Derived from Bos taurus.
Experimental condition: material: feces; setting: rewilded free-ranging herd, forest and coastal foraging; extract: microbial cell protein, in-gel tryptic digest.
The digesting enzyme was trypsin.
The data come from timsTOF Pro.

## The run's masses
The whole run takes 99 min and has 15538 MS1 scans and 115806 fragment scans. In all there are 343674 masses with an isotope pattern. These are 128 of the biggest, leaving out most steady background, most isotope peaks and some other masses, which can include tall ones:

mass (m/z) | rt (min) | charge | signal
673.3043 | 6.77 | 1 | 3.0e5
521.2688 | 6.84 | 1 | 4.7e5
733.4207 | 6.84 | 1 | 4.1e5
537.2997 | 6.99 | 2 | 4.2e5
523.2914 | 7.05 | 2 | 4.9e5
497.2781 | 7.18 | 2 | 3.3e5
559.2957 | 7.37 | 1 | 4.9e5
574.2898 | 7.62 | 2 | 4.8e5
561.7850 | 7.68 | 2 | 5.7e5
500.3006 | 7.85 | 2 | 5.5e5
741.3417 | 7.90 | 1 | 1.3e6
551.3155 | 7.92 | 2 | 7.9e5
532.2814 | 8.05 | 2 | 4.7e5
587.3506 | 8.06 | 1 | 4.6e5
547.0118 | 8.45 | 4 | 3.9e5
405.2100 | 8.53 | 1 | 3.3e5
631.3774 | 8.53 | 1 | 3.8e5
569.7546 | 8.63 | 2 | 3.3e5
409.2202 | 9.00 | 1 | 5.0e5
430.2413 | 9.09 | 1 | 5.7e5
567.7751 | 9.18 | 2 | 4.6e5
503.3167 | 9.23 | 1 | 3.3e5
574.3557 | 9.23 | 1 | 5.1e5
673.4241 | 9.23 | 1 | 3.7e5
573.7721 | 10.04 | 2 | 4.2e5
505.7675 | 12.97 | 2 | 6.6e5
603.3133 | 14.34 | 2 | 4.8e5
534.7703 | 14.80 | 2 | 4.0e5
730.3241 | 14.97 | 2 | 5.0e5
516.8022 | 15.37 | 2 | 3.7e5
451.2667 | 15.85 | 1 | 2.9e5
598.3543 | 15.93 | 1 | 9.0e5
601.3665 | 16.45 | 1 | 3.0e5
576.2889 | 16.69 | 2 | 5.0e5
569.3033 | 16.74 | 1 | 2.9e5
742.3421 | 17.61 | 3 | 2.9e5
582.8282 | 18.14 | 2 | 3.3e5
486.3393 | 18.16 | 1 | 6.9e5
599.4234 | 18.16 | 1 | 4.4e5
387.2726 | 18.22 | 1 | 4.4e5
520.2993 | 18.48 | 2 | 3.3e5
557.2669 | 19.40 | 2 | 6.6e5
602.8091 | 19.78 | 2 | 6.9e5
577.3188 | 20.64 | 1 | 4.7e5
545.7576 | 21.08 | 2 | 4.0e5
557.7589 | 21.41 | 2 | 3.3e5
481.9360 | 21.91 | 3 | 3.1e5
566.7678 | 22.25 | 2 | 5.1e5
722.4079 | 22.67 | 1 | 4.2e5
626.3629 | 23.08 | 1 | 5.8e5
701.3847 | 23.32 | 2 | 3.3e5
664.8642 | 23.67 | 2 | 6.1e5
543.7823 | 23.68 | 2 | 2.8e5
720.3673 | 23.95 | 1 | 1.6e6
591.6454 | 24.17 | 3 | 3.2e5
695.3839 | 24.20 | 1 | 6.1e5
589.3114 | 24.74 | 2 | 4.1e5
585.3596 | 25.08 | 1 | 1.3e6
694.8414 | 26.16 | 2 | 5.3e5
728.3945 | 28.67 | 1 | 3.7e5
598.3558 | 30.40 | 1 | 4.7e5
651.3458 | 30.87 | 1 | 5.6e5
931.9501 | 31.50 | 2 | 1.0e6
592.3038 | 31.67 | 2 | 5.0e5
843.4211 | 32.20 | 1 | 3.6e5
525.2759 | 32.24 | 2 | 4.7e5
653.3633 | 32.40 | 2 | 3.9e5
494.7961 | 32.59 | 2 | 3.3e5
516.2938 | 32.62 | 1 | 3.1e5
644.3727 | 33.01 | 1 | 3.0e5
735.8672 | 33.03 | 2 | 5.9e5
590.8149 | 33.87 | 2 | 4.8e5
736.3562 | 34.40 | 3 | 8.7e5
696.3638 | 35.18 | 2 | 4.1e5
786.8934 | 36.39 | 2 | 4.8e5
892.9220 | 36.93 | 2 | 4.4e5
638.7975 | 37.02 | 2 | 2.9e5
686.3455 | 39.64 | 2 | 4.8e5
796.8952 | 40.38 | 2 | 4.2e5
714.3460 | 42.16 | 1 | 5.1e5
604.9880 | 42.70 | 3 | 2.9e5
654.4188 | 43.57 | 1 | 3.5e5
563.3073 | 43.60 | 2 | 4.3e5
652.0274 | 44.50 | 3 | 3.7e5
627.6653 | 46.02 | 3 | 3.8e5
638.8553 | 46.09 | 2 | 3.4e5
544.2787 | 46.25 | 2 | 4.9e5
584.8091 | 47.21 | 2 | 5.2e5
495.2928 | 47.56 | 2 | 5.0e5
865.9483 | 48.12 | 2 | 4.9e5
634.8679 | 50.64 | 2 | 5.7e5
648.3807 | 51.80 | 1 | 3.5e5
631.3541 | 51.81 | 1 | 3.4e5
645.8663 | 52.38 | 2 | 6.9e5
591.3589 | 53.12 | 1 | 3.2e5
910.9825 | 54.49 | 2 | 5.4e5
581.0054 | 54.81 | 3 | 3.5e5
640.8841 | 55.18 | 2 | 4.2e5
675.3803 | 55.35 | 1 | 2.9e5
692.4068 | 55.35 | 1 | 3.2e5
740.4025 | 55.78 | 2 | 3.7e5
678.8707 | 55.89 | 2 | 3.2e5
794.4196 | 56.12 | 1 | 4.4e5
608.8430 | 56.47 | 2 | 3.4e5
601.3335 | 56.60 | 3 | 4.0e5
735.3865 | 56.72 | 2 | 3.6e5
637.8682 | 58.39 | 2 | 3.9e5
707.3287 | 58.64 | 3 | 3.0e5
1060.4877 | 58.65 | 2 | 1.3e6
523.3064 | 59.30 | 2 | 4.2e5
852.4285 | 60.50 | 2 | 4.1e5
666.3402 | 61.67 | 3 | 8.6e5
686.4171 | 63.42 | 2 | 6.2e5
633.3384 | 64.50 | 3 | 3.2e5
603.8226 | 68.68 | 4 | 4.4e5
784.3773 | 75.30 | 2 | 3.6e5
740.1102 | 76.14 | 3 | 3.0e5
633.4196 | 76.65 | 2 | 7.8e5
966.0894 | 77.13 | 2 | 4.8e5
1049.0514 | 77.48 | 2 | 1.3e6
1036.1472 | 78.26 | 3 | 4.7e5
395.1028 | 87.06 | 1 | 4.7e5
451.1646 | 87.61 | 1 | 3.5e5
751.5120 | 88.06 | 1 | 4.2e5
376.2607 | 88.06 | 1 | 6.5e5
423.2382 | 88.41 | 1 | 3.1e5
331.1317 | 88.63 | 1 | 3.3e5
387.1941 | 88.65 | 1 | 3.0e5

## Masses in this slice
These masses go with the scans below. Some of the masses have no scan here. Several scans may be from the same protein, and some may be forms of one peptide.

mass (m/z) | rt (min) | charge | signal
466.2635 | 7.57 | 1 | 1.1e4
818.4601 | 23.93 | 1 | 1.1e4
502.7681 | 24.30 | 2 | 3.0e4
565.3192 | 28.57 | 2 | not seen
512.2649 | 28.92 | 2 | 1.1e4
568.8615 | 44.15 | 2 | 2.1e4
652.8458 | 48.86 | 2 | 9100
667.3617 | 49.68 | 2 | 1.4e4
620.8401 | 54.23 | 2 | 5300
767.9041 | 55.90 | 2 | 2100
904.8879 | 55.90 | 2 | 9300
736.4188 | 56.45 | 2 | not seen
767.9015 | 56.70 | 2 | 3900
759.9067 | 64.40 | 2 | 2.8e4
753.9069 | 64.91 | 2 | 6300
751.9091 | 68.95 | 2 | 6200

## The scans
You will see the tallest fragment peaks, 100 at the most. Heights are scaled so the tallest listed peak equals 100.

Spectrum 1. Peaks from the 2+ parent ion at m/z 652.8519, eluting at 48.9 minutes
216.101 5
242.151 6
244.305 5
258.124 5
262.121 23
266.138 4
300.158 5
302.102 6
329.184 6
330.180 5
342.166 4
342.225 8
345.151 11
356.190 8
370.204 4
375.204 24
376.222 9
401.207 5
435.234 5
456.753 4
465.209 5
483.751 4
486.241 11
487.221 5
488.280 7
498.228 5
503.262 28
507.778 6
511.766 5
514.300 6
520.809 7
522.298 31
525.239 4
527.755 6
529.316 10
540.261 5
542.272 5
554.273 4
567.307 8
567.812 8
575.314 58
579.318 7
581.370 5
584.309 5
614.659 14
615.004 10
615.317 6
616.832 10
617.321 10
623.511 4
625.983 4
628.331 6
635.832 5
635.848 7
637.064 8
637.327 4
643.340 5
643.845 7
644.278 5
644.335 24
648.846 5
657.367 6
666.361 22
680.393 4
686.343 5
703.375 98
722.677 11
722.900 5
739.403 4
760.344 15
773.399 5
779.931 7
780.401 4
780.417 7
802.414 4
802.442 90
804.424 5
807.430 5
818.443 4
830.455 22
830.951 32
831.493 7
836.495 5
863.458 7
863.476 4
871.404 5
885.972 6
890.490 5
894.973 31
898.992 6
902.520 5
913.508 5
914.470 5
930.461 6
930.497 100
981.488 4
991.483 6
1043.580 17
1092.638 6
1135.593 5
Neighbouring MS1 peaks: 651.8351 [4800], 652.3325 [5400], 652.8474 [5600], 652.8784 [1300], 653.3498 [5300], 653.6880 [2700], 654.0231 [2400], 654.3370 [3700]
Best match: FNLQVQS[Formyl]LATR - 60%; else FNLQVQSLAT[Formyl]R - 25%
The fragments leave the site open.
From: PRG3 protein (PRG3, A4IFV9)
Fragment assignments (top candidate): y8 930.497, y6 703.375, y7 802.442, y5 575.314, y9(2+) 522.298, b4 503.262, b3 375.204, parent-NH3(2+) 644.335, b2 262.121, y9 1043.580, b4-NH3 486.241, y10(2+) 579.318, parent-H2O(2+) 643.845, int LQ 242.151, int S[Formyl]LAT 401.207, int S[Formyl]LA 300.158, y6-NH3 686.343, y3-NH3 330.180, y8-H2O(2+) 456.753

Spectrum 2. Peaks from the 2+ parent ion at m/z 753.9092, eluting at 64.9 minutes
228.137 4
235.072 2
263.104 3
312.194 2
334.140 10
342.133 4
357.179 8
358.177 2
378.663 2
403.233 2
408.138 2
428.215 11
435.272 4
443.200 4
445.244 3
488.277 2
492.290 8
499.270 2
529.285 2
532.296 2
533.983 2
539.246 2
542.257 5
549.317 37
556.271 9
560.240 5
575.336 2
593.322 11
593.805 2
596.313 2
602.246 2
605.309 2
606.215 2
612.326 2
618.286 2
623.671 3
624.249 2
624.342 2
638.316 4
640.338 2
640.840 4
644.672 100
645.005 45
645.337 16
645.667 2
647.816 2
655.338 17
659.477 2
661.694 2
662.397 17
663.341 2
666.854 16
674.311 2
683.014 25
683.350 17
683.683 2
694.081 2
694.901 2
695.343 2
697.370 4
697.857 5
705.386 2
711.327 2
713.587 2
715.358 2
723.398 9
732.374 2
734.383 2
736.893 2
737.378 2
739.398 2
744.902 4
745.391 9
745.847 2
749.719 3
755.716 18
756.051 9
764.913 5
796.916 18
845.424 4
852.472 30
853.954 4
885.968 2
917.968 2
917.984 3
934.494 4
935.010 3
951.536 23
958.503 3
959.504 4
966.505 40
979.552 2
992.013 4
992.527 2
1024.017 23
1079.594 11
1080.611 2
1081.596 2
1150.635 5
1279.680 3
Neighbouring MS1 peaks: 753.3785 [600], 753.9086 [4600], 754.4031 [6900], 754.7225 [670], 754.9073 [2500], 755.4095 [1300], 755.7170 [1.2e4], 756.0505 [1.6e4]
Best match: INEAQVW[Trp->Kynurenin]IGGFIR - 90%
From: PRG3 protein (PRG3, A4IFV9)
Fragment assignments: y5 549.317, y7 852.472, y8 951.536, y6 662.397, b6 655.338, b4 428.215, y9 1079.594, b5 556.271, parent-NH3(2+) 745.391, b3 357.179, y4 492.290, y10 1150.635, b7 845.424, b2 228.137, y3 435.272, b6-NH3 638.316, y12(2+) 697.370, parent-H2O(2+) 744.902, b8 958.503, y11 1279.680, b5-NH3 539.246, y11(2+) 640.338, y5-NH3 532.296, int VW[Trp->Kynurenin]I 403.233

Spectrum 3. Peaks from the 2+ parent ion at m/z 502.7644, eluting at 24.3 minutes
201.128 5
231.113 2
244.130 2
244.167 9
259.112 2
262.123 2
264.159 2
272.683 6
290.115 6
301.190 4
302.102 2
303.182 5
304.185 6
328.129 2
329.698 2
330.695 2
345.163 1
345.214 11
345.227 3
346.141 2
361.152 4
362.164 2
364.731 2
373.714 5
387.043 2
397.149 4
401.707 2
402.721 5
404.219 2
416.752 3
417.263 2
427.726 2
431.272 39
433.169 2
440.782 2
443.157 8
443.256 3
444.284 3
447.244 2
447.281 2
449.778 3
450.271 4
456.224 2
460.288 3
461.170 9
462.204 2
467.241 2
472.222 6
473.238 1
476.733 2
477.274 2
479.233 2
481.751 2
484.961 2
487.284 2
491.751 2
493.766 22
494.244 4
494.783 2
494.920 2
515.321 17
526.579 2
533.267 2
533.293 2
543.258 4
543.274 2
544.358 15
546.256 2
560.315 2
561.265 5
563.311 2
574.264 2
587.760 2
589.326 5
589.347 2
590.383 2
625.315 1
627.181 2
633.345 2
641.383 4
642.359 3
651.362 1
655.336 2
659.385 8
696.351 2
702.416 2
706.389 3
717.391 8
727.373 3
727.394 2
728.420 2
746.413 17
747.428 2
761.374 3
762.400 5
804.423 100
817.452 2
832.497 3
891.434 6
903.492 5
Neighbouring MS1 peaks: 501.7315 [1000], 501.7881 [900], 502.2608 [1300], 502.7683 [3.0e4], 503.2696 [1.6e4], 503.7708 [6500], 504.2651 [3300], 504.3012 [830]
Best match: [Gln->pyro-Glu]-QFSDLKQR - 99%
From: PGM2 protein (PGM2, A6QQ11)
Fragment assignments: y3 431.272, parent-H2O(2+) 493.766, y6 746.413, y4 544.358, b4 461.170, b4-H2O 443.157, y5 659.385, y4(2+) 272.683, y2 303.182, y6(2+) 373.714, y5-H2O 641.383, parent-NH3(2+) 494.244, y5-NH3 642.359, b3 346.141, b3-H2O 328.129, y7(2+) 447.244, a2 231.113, b2 259.112

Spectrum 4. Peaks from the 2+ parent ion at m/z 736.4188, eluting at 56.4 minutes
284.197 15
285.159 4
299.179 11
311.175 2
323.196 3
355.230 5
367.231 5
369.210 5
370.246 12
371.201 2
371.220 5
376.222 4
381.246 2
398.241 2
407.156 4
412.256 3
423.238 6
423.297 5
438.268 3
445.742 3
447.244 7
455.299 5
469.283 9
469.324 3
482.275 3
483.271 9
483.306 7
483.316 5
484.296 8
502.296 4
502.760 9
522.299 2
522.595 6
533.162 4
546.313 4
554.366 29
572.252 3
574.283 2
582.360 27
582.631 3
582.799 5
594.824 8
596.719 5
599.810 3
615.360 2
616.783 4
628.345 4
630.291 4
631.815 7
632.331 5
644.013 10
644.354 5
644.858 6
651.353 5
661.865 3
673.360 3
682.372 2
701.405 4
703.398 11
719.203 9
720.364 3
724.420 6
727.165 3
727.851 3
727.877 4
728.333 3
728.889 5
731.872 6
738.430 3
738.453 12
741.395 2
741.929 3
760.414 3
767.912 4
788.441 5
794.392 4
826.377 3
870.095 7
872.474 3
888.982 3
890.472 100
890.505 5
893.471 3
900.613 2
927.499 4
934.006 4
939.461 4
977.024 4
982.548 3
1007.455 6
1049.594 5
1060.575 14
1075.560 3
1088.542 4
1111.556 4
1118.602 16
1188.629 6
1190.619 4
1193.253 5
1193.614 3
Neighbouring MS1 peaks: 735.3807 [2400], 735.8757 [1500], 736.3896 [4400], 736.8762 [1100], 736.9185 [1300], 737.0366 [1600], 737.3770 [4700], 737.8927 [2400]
Best match: K[Acetyl]LQAVMETLLQR - 70%
From: AT-rich interactive domain-containing protein 3 (ARID3A, E1BGZ3), if the peptide is right
Fragment assignments: y7 890.472, a5 554.366, b5 582.360, b2 284.197, y9 1060.575, y10(2+) 594.824, y10 1188.629, y11(2+) 651.353, y6-H2O(2+) 371.220, y7-H2O 872.474, b3 412.256, y7(2+) 445.742

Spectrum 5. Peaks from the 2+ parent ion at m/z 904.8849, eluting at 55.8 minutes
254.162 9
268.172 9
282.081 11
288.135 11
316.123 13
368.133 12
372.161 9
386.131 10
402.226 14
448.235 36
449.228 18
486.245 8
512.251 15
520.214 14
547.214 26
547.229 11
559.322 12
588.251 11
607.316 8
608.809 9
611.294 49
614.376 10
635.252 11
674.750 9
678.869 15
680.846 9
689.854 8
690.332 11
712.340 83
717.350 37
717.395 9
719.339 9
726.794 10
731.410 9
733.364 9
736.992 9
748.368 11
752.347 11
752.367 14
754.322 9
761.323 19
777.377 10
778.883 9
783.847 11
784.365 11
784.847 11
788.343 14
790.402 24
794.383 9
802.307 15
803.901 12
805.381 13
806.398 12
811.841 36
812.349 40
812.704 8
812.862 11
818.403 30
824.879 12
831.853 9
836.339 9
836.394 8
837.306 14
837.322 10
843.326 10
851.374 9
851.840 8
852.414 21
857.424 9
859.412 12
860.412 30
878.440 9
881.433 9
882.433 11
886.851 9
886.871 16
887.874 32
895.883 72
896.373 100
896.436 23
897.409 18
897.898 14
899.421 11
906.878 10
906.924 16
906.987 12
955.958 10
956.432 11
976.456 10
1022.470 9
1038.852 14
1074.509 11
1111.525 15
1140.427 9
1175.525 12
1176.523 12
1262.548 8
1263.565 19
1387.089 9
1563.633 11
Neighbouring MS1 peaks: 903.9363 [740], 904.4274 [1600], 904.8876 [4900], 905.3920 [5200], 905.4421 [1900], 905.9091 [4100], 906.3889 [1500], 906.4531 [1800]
Best match: not identified

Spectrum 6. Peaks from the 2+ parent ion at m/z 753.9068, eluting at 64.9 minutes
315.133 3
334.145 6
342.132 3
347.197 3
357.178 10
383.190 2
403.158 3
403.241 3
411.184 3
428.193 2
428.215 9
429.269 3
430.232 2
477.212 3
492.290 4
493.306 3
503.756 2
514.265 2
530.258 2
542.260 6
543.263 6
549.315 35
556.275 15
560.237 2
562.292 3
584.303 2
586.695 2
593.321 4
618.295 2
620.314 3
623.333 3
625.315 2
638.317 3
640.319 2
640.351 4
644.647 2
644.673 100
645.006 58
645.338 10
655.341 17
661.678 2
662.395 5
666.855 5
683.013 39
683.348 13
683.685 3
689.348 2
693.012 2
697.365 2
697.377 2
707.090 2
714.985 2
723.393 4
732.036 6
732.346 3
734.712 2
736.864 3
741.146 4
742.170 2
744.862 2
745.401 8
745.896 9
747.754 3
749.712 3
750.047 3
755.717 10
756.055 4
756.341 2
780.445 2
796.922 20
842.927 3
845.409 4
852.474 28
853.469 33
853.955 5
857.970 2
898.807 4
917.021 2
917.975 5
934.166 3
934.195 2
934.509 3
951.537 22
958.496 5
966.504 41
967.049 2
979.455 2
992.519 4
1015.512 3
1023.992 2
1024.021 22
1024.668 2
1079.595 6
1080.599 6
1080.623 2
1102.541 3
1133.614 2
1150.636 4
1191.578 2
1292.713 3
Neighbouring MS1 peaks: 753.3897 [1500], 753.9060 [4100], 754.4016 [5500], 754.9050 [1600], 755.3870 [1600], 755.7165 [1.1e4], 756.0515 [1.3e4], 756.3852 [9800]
The same precursor as scan 2 and at about the same time. The peaks in common include that scan's y5, y6, y7, y8, y9, y10, y11(2+) and y12(2+).
Best match: INEAQVW[Trp->Kynurenin]IGGFIR - 90%
From: PRG3 protein (PRG3, A4IFV9)
Fragment assignments: y5 549.315, y7 852.474, y8 951.537, b6 655.341, b5 556.275, b3 357.178, parent-NH3(2+) isotope 745.896, b4 428.215, parent-NH3(2+) 745.401, y9 isotope 1080.599, y9 1079.595, b8 958.496, y6 662.395, y11(2+) 640.351, b7 845.409, y10 1150.636, y4 492.290, b6-NH3 638.317, y8-NH3 934.509, b9 1015.512, b4-NH3 411.184, y12(2+) 697.365, y10-NH3 1133.614

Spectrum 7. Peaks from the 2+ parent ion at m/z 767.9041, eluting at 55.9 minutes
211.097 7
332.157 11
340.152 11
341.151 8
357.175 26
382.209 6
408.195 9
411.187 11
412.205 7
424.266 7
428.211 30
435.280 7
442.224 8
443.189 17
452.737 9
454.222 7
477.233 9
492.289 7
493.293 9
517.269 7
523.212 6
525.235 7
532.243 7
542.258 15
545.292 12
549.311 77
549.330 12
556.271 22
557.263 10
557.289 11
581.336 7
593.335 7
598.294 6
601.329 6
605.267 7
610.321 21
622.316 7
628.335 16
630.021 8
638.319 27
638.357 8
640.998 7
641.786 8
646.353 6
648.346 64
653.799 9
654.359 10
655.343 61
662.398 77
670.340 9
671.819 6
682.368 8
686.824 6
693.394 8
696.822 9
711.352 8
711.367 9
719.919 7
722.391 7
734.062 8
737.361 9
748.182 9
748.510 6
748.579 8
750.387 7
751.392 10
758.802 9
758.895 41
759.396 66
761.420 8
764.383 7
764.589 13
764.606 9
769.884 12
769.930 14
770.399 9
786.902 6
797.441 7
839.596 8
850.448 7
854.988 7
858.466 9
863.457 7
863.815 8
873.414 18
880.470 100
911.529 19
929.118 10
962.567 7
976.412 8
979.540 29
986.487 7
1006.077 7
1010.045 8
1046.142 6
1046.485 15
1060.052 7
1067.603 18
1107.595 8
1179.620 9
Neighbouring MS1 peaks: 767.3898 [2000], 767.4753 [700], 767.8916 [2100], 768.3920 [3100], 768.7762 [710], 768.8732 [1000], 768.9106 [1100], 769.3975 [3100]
Relative to scan 2, the neutral mass is about 27.99 Da heavier. The peaks in common include scan 2's b3, b4, b5, b6, y3, y4, y5 and y6. Moved by the same mass: scan 2's b7 to 873.414, b8 to 986.487, y7 to 880.470, y8 to 979.540, y9 to 1107.595.
Best match: INEAQVW[Dioxidation]IGGFIR - 90%
From: PRG3 protein (PRG3, A4IFV9)
Fragment assignments: y7 880.470, y6 662.398, y5 549.311, parent-NH3(2+) 759.396, b6 655.343, parent-H2O(2+) 758.895, b4 428.211, y8 979.540, b6-NH3 638.319, b3 357.175, b5 556.271, b7 873.414, int NEAQ 443.189, b4-NH3 411.187, b3-NH3 340.152, y12(2+) 711.367, y9 1107.595, y3 435.280, b8 986.487, y4 492.289, y7-NH3 863.457

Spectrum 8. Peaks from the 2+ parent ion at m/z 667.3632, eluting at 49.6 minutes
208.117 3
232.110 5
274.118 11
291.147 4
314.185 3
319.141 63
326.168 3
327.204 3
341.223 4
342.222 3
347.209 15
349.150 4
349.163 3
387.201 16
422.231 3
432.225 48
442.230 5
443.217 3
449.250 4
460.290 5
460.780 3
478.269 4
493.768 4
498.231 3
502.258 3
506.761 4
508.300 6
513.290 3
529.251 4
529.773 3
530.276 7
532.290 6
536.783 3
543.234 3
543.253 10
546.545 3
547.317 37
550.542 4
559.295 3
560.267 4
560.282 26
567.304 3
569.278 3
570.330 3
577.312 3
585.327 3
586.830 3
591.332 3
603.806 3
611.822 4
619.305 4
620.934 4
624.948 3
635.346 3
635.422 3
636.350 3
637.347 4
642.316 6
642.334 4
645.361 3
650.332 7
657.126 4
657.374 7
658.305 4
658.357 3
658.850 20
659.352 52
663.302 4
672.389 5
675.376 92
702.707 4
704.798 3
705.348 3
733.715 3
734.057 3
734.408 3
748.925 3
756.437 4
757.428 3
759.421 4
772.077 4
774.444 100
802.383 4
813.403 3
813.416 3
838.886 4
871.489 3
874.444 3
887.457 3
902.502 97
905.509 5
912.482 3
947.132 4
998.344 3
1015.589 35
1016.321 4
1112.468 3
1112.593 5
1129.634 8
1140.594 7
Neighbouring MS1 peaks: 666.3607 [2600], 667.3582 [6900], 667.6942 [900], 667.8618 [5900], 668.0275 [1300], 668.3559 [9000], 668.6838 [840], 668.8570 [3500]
Best match: [Carbamidomethyl]-FNLQVQSLATR - 90%
From: PRG3 protein (PRG3, A4IFV9)
Fragment assignments: y7 774.444, y8 902.502, y6 675.376, b2 319.141, b5 659.352, b3 432.225, y5 547.317, y9 1015.589, b4 560.282, parent-NH3(2+) 658.850, y3 347.209, b4-NH3 543.253, y10 1129.634, y6-H2O 657.374, y9(2+) 508.300, a4 532.290, b5-NH3 642.316, y10-NH3 1112.593, y4 460.290, y7-H2O 756.437, a2 291.147, b7 874.444, y7-NH3 757.428, parent-H2O(2+) 658.357

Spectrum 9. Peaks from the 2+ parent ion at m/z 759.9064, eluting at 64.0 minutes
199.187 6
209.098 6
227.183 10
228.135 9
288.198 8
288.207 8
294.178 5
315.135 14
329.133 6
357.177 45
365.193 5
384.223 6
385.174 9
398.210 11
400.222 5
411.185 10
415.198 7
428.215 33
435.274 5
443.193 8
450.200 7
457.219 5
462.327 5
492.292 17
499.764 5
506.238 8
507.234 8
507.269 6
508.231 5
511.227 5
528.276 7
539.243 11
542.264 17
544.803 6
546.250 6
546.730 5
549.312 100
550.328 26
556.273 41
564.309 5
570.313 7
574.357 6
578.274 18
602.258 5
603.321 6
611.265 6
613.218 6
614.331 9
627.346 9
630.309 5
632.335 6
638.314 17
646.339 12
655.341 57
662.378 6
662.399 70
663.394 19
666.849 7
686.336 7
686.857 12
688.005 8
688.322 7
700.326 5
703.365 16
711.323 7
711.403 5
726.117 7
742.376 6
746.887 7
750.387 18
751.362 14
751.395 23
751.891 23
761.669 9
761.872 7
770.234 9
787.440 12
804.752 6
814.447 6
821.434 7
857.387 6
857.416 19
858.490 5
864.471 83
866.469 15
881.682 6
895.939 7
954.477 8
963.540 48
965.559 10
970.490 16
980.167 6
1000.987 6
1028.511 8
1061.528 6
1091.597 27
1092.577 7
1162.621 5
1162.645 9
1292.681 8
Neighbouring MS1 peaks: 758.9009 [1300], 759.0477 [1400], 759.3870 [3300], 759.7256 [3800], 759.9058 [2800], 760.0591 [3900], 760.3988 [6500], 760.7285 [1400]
Compared with scan 2, the neutral mass is about 11.99 Da heavier. Shared peaks include that scan's b3, b4, b5, b6, y3, y4, y5 and y6. Shifted by that mass: that scan's b7 to 857.416, b8 to 970.490, y7 to 864.471, y8 to 963.540, y9 to 1091.597.
Best match: INEAQVW[Oxidation]IGGFIR - 90%
From: PRG3 protein (PRG3, A4IFV9)
Fragment assignments: y5 549.312, y7 864.471, y6 662.399, b6 655.341, y8 963.540, b3 357.177, b5 556.273, b4 428.215, y9 1091.597, parent-NH3(2+) isotope 751.891, parent-NH3(2+) 751.395, b7 857.416, b6-NH3 638.314, y4 492.292, y12(2+) 703.365, b8 970.490, y11(2+) 646.339, b5-NH3 539.243, b4-NH3 411.185, y10 1162.645, b2 228.135, a6 627.346, y2 288.207, a5 528.276, a4 400.222, y3 435.274

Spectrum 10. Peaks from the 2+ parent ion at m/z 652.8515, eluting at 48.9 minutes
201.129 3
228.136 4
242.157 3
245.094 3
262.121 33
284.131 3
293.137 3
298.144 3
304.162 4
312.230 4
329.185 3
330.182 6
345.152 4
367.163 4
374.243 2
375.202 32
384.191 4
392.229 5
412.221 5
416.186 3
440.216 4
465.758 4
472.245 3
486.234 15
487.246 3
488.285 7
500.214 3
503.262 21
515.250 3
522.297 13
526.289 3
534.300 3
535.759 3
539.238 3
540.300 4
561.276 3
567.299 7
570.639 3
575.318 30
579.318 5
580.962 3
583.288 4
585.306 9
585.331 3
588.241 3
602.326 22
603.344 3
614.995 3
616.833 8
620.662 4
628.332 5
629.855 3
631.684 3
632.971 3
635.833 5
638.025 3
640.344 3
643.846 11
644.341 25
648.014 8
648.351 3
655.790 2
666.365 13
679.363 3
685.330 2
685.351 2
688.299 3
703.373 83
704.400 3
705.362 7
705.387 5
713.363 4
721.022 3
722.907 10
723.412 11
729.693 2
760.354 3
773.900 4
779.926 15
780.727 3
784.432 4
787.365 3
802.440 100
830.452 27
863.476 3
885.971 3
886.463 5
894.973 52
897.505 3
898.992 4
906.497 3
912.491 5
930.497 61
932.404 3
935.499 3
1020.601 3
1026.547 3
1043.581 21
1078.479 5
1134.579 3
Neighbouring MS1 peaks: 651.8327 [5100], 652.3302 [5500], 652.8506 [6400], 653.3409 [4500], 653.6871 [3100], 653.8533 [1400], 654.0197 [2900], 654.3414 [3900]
Best match: FNLQVQSLAT[Formyl]R - 85%
From: PRG3 protein (PRG3, A4IFV9)
Fragment assignments: y7 802.440, y6 703.373, b8 930.497, b2 262.121, b3 375.202, y5 575.318, parent-NH3(2+) 644.341, b5 602.326, b4 503.262, y9 1043.581, b4-NH3 486.234, y9(2+) 522.297, parent-H2O(2+) 643.846, b5-NH3 585.306, y4 488.285, y10(2+) 579.318, b8-H2O 912.491, y2 304.162, y7-H2O 784.432, y8(2+) 465.758, b6-NH3 713.363, int NL 228.136, b2-NH3 245.094, int QSL 329.185, y9-NH3 1026.547, y6-H2O 685.351

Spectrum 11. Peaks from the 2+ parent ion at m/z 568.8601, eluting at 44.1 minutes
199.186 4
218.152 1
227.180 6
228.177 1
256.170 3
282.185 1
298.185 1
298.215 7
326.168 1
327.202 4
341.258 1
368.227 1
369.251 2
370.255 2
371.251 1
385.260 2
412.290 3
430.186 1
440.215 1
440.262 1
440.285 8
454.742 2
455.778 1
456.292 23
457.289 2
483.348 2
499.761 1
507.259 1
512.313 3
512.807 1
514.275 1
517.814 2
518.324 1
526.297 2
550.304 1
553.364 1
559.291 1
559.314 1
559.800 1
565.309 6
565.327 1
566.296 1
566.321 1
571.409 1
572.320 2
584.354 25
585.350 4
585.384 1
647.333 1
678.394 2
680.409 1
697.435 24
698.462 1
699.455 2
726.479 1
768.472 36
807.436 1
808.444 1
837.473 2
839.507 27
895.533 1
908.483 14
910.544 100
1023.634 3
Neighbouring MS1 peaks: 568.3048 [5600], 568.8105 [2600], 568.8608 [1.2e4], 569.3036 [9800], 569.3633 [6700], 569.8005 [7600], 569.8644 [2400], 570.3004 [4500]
Best match: LIRGGSLPPVK - 50%
From: Metastasis associated 1 (MTA1, A0A3Q1MK17), if the peptide is right
Fragment assignments: y9 910.544, b6 584.354, b7 697.435, y4 440.285, b2 227.180, y10 1023.634, y10(2+) 512.313, y9(2+) 455.778, b7-NH3 680.409, y5 553.364

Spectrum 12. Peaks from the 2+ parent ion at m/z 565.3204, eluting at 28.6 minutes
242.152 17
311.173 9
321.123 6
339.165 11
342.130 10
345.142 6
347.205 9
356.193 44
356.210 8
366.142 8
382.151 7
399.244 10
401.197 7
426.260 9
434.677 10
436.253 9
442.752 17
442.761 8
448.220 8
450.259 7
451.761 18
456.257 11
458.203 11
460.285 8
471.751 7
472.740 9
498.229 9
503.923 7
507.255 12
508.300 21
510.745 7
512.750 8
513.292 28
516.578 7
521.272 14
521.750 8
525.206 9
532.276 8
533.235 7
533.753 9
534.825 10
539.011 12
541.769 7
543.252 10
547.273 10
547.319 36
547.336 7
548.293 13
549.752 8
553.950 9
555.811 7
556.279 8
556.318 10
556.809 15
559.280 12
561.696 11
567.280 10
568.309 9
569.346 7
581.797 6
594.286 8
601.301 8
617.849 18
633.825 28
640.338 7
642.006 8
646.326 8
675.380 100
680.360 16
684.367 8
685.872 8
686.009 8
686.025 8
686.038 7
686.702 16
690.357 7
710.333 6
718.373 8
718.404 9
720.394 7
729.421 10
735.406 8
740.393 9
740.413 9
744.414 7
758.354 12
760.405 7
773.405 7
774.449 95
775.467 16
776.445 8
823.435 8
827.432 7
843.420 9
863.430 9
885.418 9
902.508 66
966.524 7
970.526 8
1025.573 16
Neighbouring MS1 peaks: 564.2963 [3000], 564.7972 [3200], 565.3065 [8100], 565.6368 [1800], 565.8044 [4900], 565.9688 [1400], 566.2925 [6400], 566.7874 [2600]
Compared with scan 8, the neutral mass is about 204.09 Da lighter. Recurring here: scan 8's y3, y4, y5, y6, y7, y8 and y9(2+). Moved by the same mass: that scan's b4 to 356.193 (b3 here).
Best match: NLQVQSLATR - 99%
From: PRG3 protein (PRG3, A4IFV9)
Fragment assignments: y6 675.380, y7 774.449, y8 902.508, b3 356.193, y5 547.319, y9(2+) 508.300, y8(2+) 451.761, y8-H2O(2+) 442.752, parent-NH3(2+) 556.809, b3-NH3 339.165, parent-H2O(2+) 556.318, y3 347.205, y4 460.285

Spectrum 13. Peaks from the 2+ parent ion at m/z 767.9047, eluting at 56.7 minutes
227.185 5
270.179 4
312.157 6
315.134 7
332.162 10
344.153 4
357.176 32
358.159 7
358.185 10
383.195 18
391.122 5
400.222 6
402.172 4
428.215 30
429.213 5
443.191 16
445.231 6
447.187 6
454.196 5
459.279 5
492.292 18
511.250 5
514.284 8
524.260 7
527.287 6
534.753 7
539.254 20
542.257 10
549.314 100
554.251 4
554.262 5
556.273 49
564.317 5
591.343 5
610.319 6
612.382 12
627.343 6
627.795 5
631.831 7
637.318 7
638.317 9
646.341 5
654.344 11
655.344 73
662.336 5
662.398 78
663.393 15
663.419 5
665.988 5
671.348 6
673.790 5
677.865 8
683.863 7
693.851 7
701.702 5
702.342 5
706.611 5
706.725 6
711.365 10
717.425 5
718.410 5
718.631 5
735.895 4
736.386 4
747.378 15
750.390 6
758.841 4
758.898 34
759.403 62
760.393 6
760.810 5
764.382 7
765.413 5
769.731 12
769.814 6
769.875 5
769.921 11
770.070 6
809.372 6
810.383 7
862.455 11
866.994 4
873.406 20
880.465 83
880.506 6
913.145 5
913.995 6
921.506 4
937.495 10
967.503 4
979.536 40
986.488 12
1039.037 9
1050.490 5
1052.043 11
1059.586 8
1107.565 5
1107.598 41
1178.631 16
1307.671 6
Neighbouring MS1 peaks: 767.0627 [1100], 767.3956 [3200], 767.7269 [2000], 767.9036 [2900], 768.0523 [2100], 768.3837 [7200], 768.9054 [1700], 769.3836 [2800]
The same precursor as scan 7. Shared peaks include scan 7's b8, y4, y5, y6, y7, y8, y9 and y12(2+).
Best match: INEAQVW[Dioxidation]IGGFIR - 90%
From: PRG3 protein (PRG3, A4IFV9)
Fragment assignments: y5 549.314, y7 880.465, y6 662.398, b6 655.344, b5 556.273, y9 1107.598, y8 979.536, parent-H2O(2+) 758.898, b3 357.176, b4 428.215, b7 873.406, y4 492.292, y10 1178.631, int NEAQ 443.191, b8 986.488, y11(2+) 654.344, y12(2+) 711.365, int W[Dioxidation]I 332.162, b6-NH3 638.317, a4 400.222, a6 627.343, y11 1307.671

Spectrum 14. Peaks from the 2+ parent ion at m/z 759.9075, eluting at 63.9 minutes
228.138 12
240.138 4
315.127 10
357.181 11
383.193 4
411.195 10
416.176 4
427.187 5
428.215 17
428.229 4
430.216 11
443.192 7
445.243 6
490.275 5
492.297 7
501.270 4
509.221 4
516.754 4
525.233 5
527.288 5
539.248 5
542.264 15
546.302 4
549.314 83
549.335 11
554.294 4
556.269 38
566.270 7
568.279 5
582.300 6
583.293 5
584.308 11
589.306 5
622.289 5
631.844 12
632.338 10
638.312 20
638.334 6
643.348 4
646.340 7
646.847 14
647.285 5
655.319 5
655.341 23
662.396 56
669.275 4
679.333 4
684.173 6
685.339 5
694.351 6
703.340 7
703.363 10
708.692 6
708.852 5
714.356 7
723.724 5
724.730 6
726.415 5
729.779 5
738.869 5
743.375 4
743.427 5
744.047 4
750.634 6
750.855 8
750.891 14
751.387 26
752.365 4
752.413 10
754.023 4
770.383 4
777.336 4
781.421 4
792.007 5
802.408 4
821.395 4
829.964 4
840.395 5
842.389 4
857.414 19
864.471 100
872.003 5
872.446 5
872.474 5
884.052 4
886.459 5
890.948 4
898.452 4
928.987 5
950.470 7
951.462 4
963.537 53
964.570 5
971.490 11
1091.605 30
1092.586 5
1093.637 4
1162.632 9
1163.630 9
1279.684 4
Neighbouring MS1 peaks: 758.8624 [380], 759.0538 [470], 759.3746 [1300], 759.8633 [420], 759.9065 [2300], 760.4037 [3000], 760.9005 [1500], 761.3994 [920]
Same precursor as scan 9 and at about the same time. The peaks in common include scan 9's y5, y6, y7, y8, y9, y10, y11(2+) and y12(2+).
Best match: INEAQVW[Oxidation]IGGFIR - 90%
From: PRG3 protein (PRG3, A4IFV9)
Fragment assignments: y7 864.471, y5 549.314, y6 662.396, y8 963.537, b5 556.269, y9 1091.605, parent-NH3(2+) 751.387, b6 655.341, b6-NH3 638.312, b7 857.414, b4 428.215, parent-H2O(2+) 750.891, b2 228.138, b3 357.181, y12(2+) 703.363, int NEA 315.127, y10 isotope 1163.630, y10 1162.632, y11(2+) 646.340, y4 492.297, y12-H2O(2+) 694.351, b5-NH3 539.248, b7-NH3 840.395, y9(2+) 546.302

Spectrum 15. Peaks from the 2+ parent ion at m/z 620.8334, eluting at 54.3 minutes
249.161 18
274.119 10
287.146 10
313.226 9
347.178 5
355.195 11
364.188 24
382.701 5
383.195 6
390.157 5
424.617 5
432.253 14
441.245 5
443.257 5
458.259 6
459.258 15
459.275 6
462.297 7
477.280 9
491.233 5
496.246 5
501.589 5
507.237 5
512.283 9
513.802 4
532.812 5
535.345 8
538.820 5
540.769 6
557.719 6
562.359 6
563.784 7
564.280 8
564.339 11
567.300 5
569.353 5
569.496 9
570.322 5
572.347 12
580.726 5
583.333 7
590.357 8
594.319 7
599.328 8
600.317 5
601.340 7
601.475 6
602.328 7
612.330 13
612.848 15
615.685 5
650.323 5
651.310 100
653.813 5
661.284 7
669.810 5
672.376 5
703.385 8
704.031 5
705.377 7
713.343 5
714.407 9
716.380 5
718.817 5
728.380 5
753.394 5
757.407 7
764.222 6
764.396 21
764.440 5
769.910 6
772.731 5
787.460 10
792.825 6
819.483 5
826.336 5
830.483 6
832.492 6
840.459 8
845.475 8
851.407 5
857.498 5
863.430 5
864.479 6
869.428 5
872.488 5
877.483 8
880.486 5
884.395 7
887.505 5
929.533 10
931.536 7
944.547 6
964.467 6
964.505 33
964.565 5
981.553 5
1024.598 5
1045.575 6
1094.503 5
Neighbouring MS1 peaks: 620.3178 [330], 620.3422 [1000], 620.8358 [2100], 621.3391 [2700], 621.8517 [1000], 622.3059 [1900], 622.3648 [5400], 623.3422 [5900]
Best match: no confident match

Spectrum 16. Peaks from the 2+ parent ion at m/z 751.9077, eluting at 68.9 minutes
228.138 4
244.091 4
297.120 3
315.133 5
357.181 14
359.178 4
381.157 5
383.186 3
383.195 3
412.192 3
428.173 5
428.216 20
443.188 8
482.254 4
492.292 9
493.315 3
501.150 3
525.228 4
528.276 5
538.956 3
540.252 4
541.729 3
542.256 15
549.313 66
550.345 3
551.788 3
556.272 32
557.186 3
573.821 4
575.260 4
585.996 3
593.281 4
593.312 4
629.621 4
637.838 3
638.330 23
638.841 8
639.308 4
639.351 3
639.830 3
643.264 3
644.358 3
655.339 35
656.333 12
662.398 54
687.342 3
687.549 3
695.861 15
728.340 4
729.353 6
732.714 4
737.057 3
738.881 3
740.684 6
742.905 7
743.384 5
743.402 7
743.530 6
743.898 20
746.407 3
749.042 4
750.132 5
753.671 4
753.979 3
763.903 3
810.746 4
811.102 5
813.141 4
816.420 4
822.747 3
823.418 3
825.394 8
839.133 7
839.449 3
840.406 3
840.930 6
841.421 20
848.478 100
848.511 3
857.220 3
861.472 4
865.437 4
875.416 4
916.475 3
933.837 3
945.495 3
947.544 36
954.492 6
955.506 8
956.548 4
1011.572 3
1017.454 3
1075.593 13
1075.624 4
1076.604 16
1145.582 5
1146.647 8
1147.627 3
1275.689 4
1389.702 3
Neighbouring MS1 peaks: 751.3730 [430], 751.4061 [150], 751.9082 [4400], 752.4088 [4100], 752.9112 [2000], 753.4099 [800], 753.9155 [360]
Compared with scan 6, this peptide measures about 4.00 Da lighter. The peaks in common include scan 6's b3, b4, b5, b6, y4, y5 and y6. Moved by the same mass: scan 6's b7 to 841.421, b8 to 954.492, y7 to 848.478, y8 to 947.544, y9 to 1075.593.
Best match: INEAQVWIGGFIR - 99%
From: PRG3 protein (PRG3, A4IFV9)
Fragment assignments: y7 848.478, y5 549.313, y6 662.398, y8 947.544, b6 655.339, b5 556.272, b4 428.216, b7 841.421, y9 isotope 1076.604, b3 357.181, y9 1075.593, y4 492.292, y10 1146.647, int NEAQ 443.188, parent-NH3(2+) 743.402, parent-H2O(2+) 742.905, b8 954.492, a5 528.276, y10(2+) 573.821, b2 228.138, int NE 244.091, y11 1275.689, b7-H2O 823.418, y12 1389.702

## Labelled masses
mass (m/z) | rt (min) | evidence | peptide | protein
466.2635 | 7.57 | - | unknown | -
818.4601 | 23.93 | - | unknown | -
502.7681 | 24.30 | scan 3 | [Gln->pyro-Glu]-QFSDLKQR | PGM2
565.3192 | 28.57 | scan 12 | NLQVQSLATR | PRG3
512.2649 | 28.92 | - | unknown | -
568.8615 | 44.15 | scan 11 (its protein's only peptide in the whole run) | LIRGGSLPPVK (uncertain) | MTA1, if the peptide is right (rests on one peptide)
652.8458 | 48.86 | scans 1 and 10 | FNLQVQSLAT[Formyl]R | PRG3
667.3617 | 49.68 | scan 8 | [Carbamidomethyl]-FNLQVQSLATR | PRG3
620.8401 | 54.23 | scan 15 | unknown | -
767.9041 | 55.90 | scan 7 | INEAQVW[Dioxidation]IGGFIR | PRG3
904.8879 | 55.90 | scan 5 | unknown | -
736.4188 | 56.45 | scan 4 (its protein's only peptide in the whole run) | K[Acetyl]LQAVMETLLQR (uncertain) | ARID3A, if the peptide is right (rests on one peptide)
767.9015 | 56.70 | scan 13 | INEAQVW[Dioxidation]IGGFIR | PRG3
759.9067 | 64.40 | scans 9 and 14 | INEAQVW[Oxidation]IGGFIR | PRG3
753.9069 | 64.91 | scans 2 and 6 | INEAQVW[Trp->Kynurenin]IGGFIR | PRG3
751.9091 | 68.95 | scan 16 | INEAQVWIGGFIR | PRG3

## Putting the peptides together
- Scans 1, 2, 6, 7, 8, 9, 10, 12, 13, 14 and 16: 3 peptides of PRG3 protein (PRG3, A4IFV9). These scans cover residues 137-160 of its 218 residues.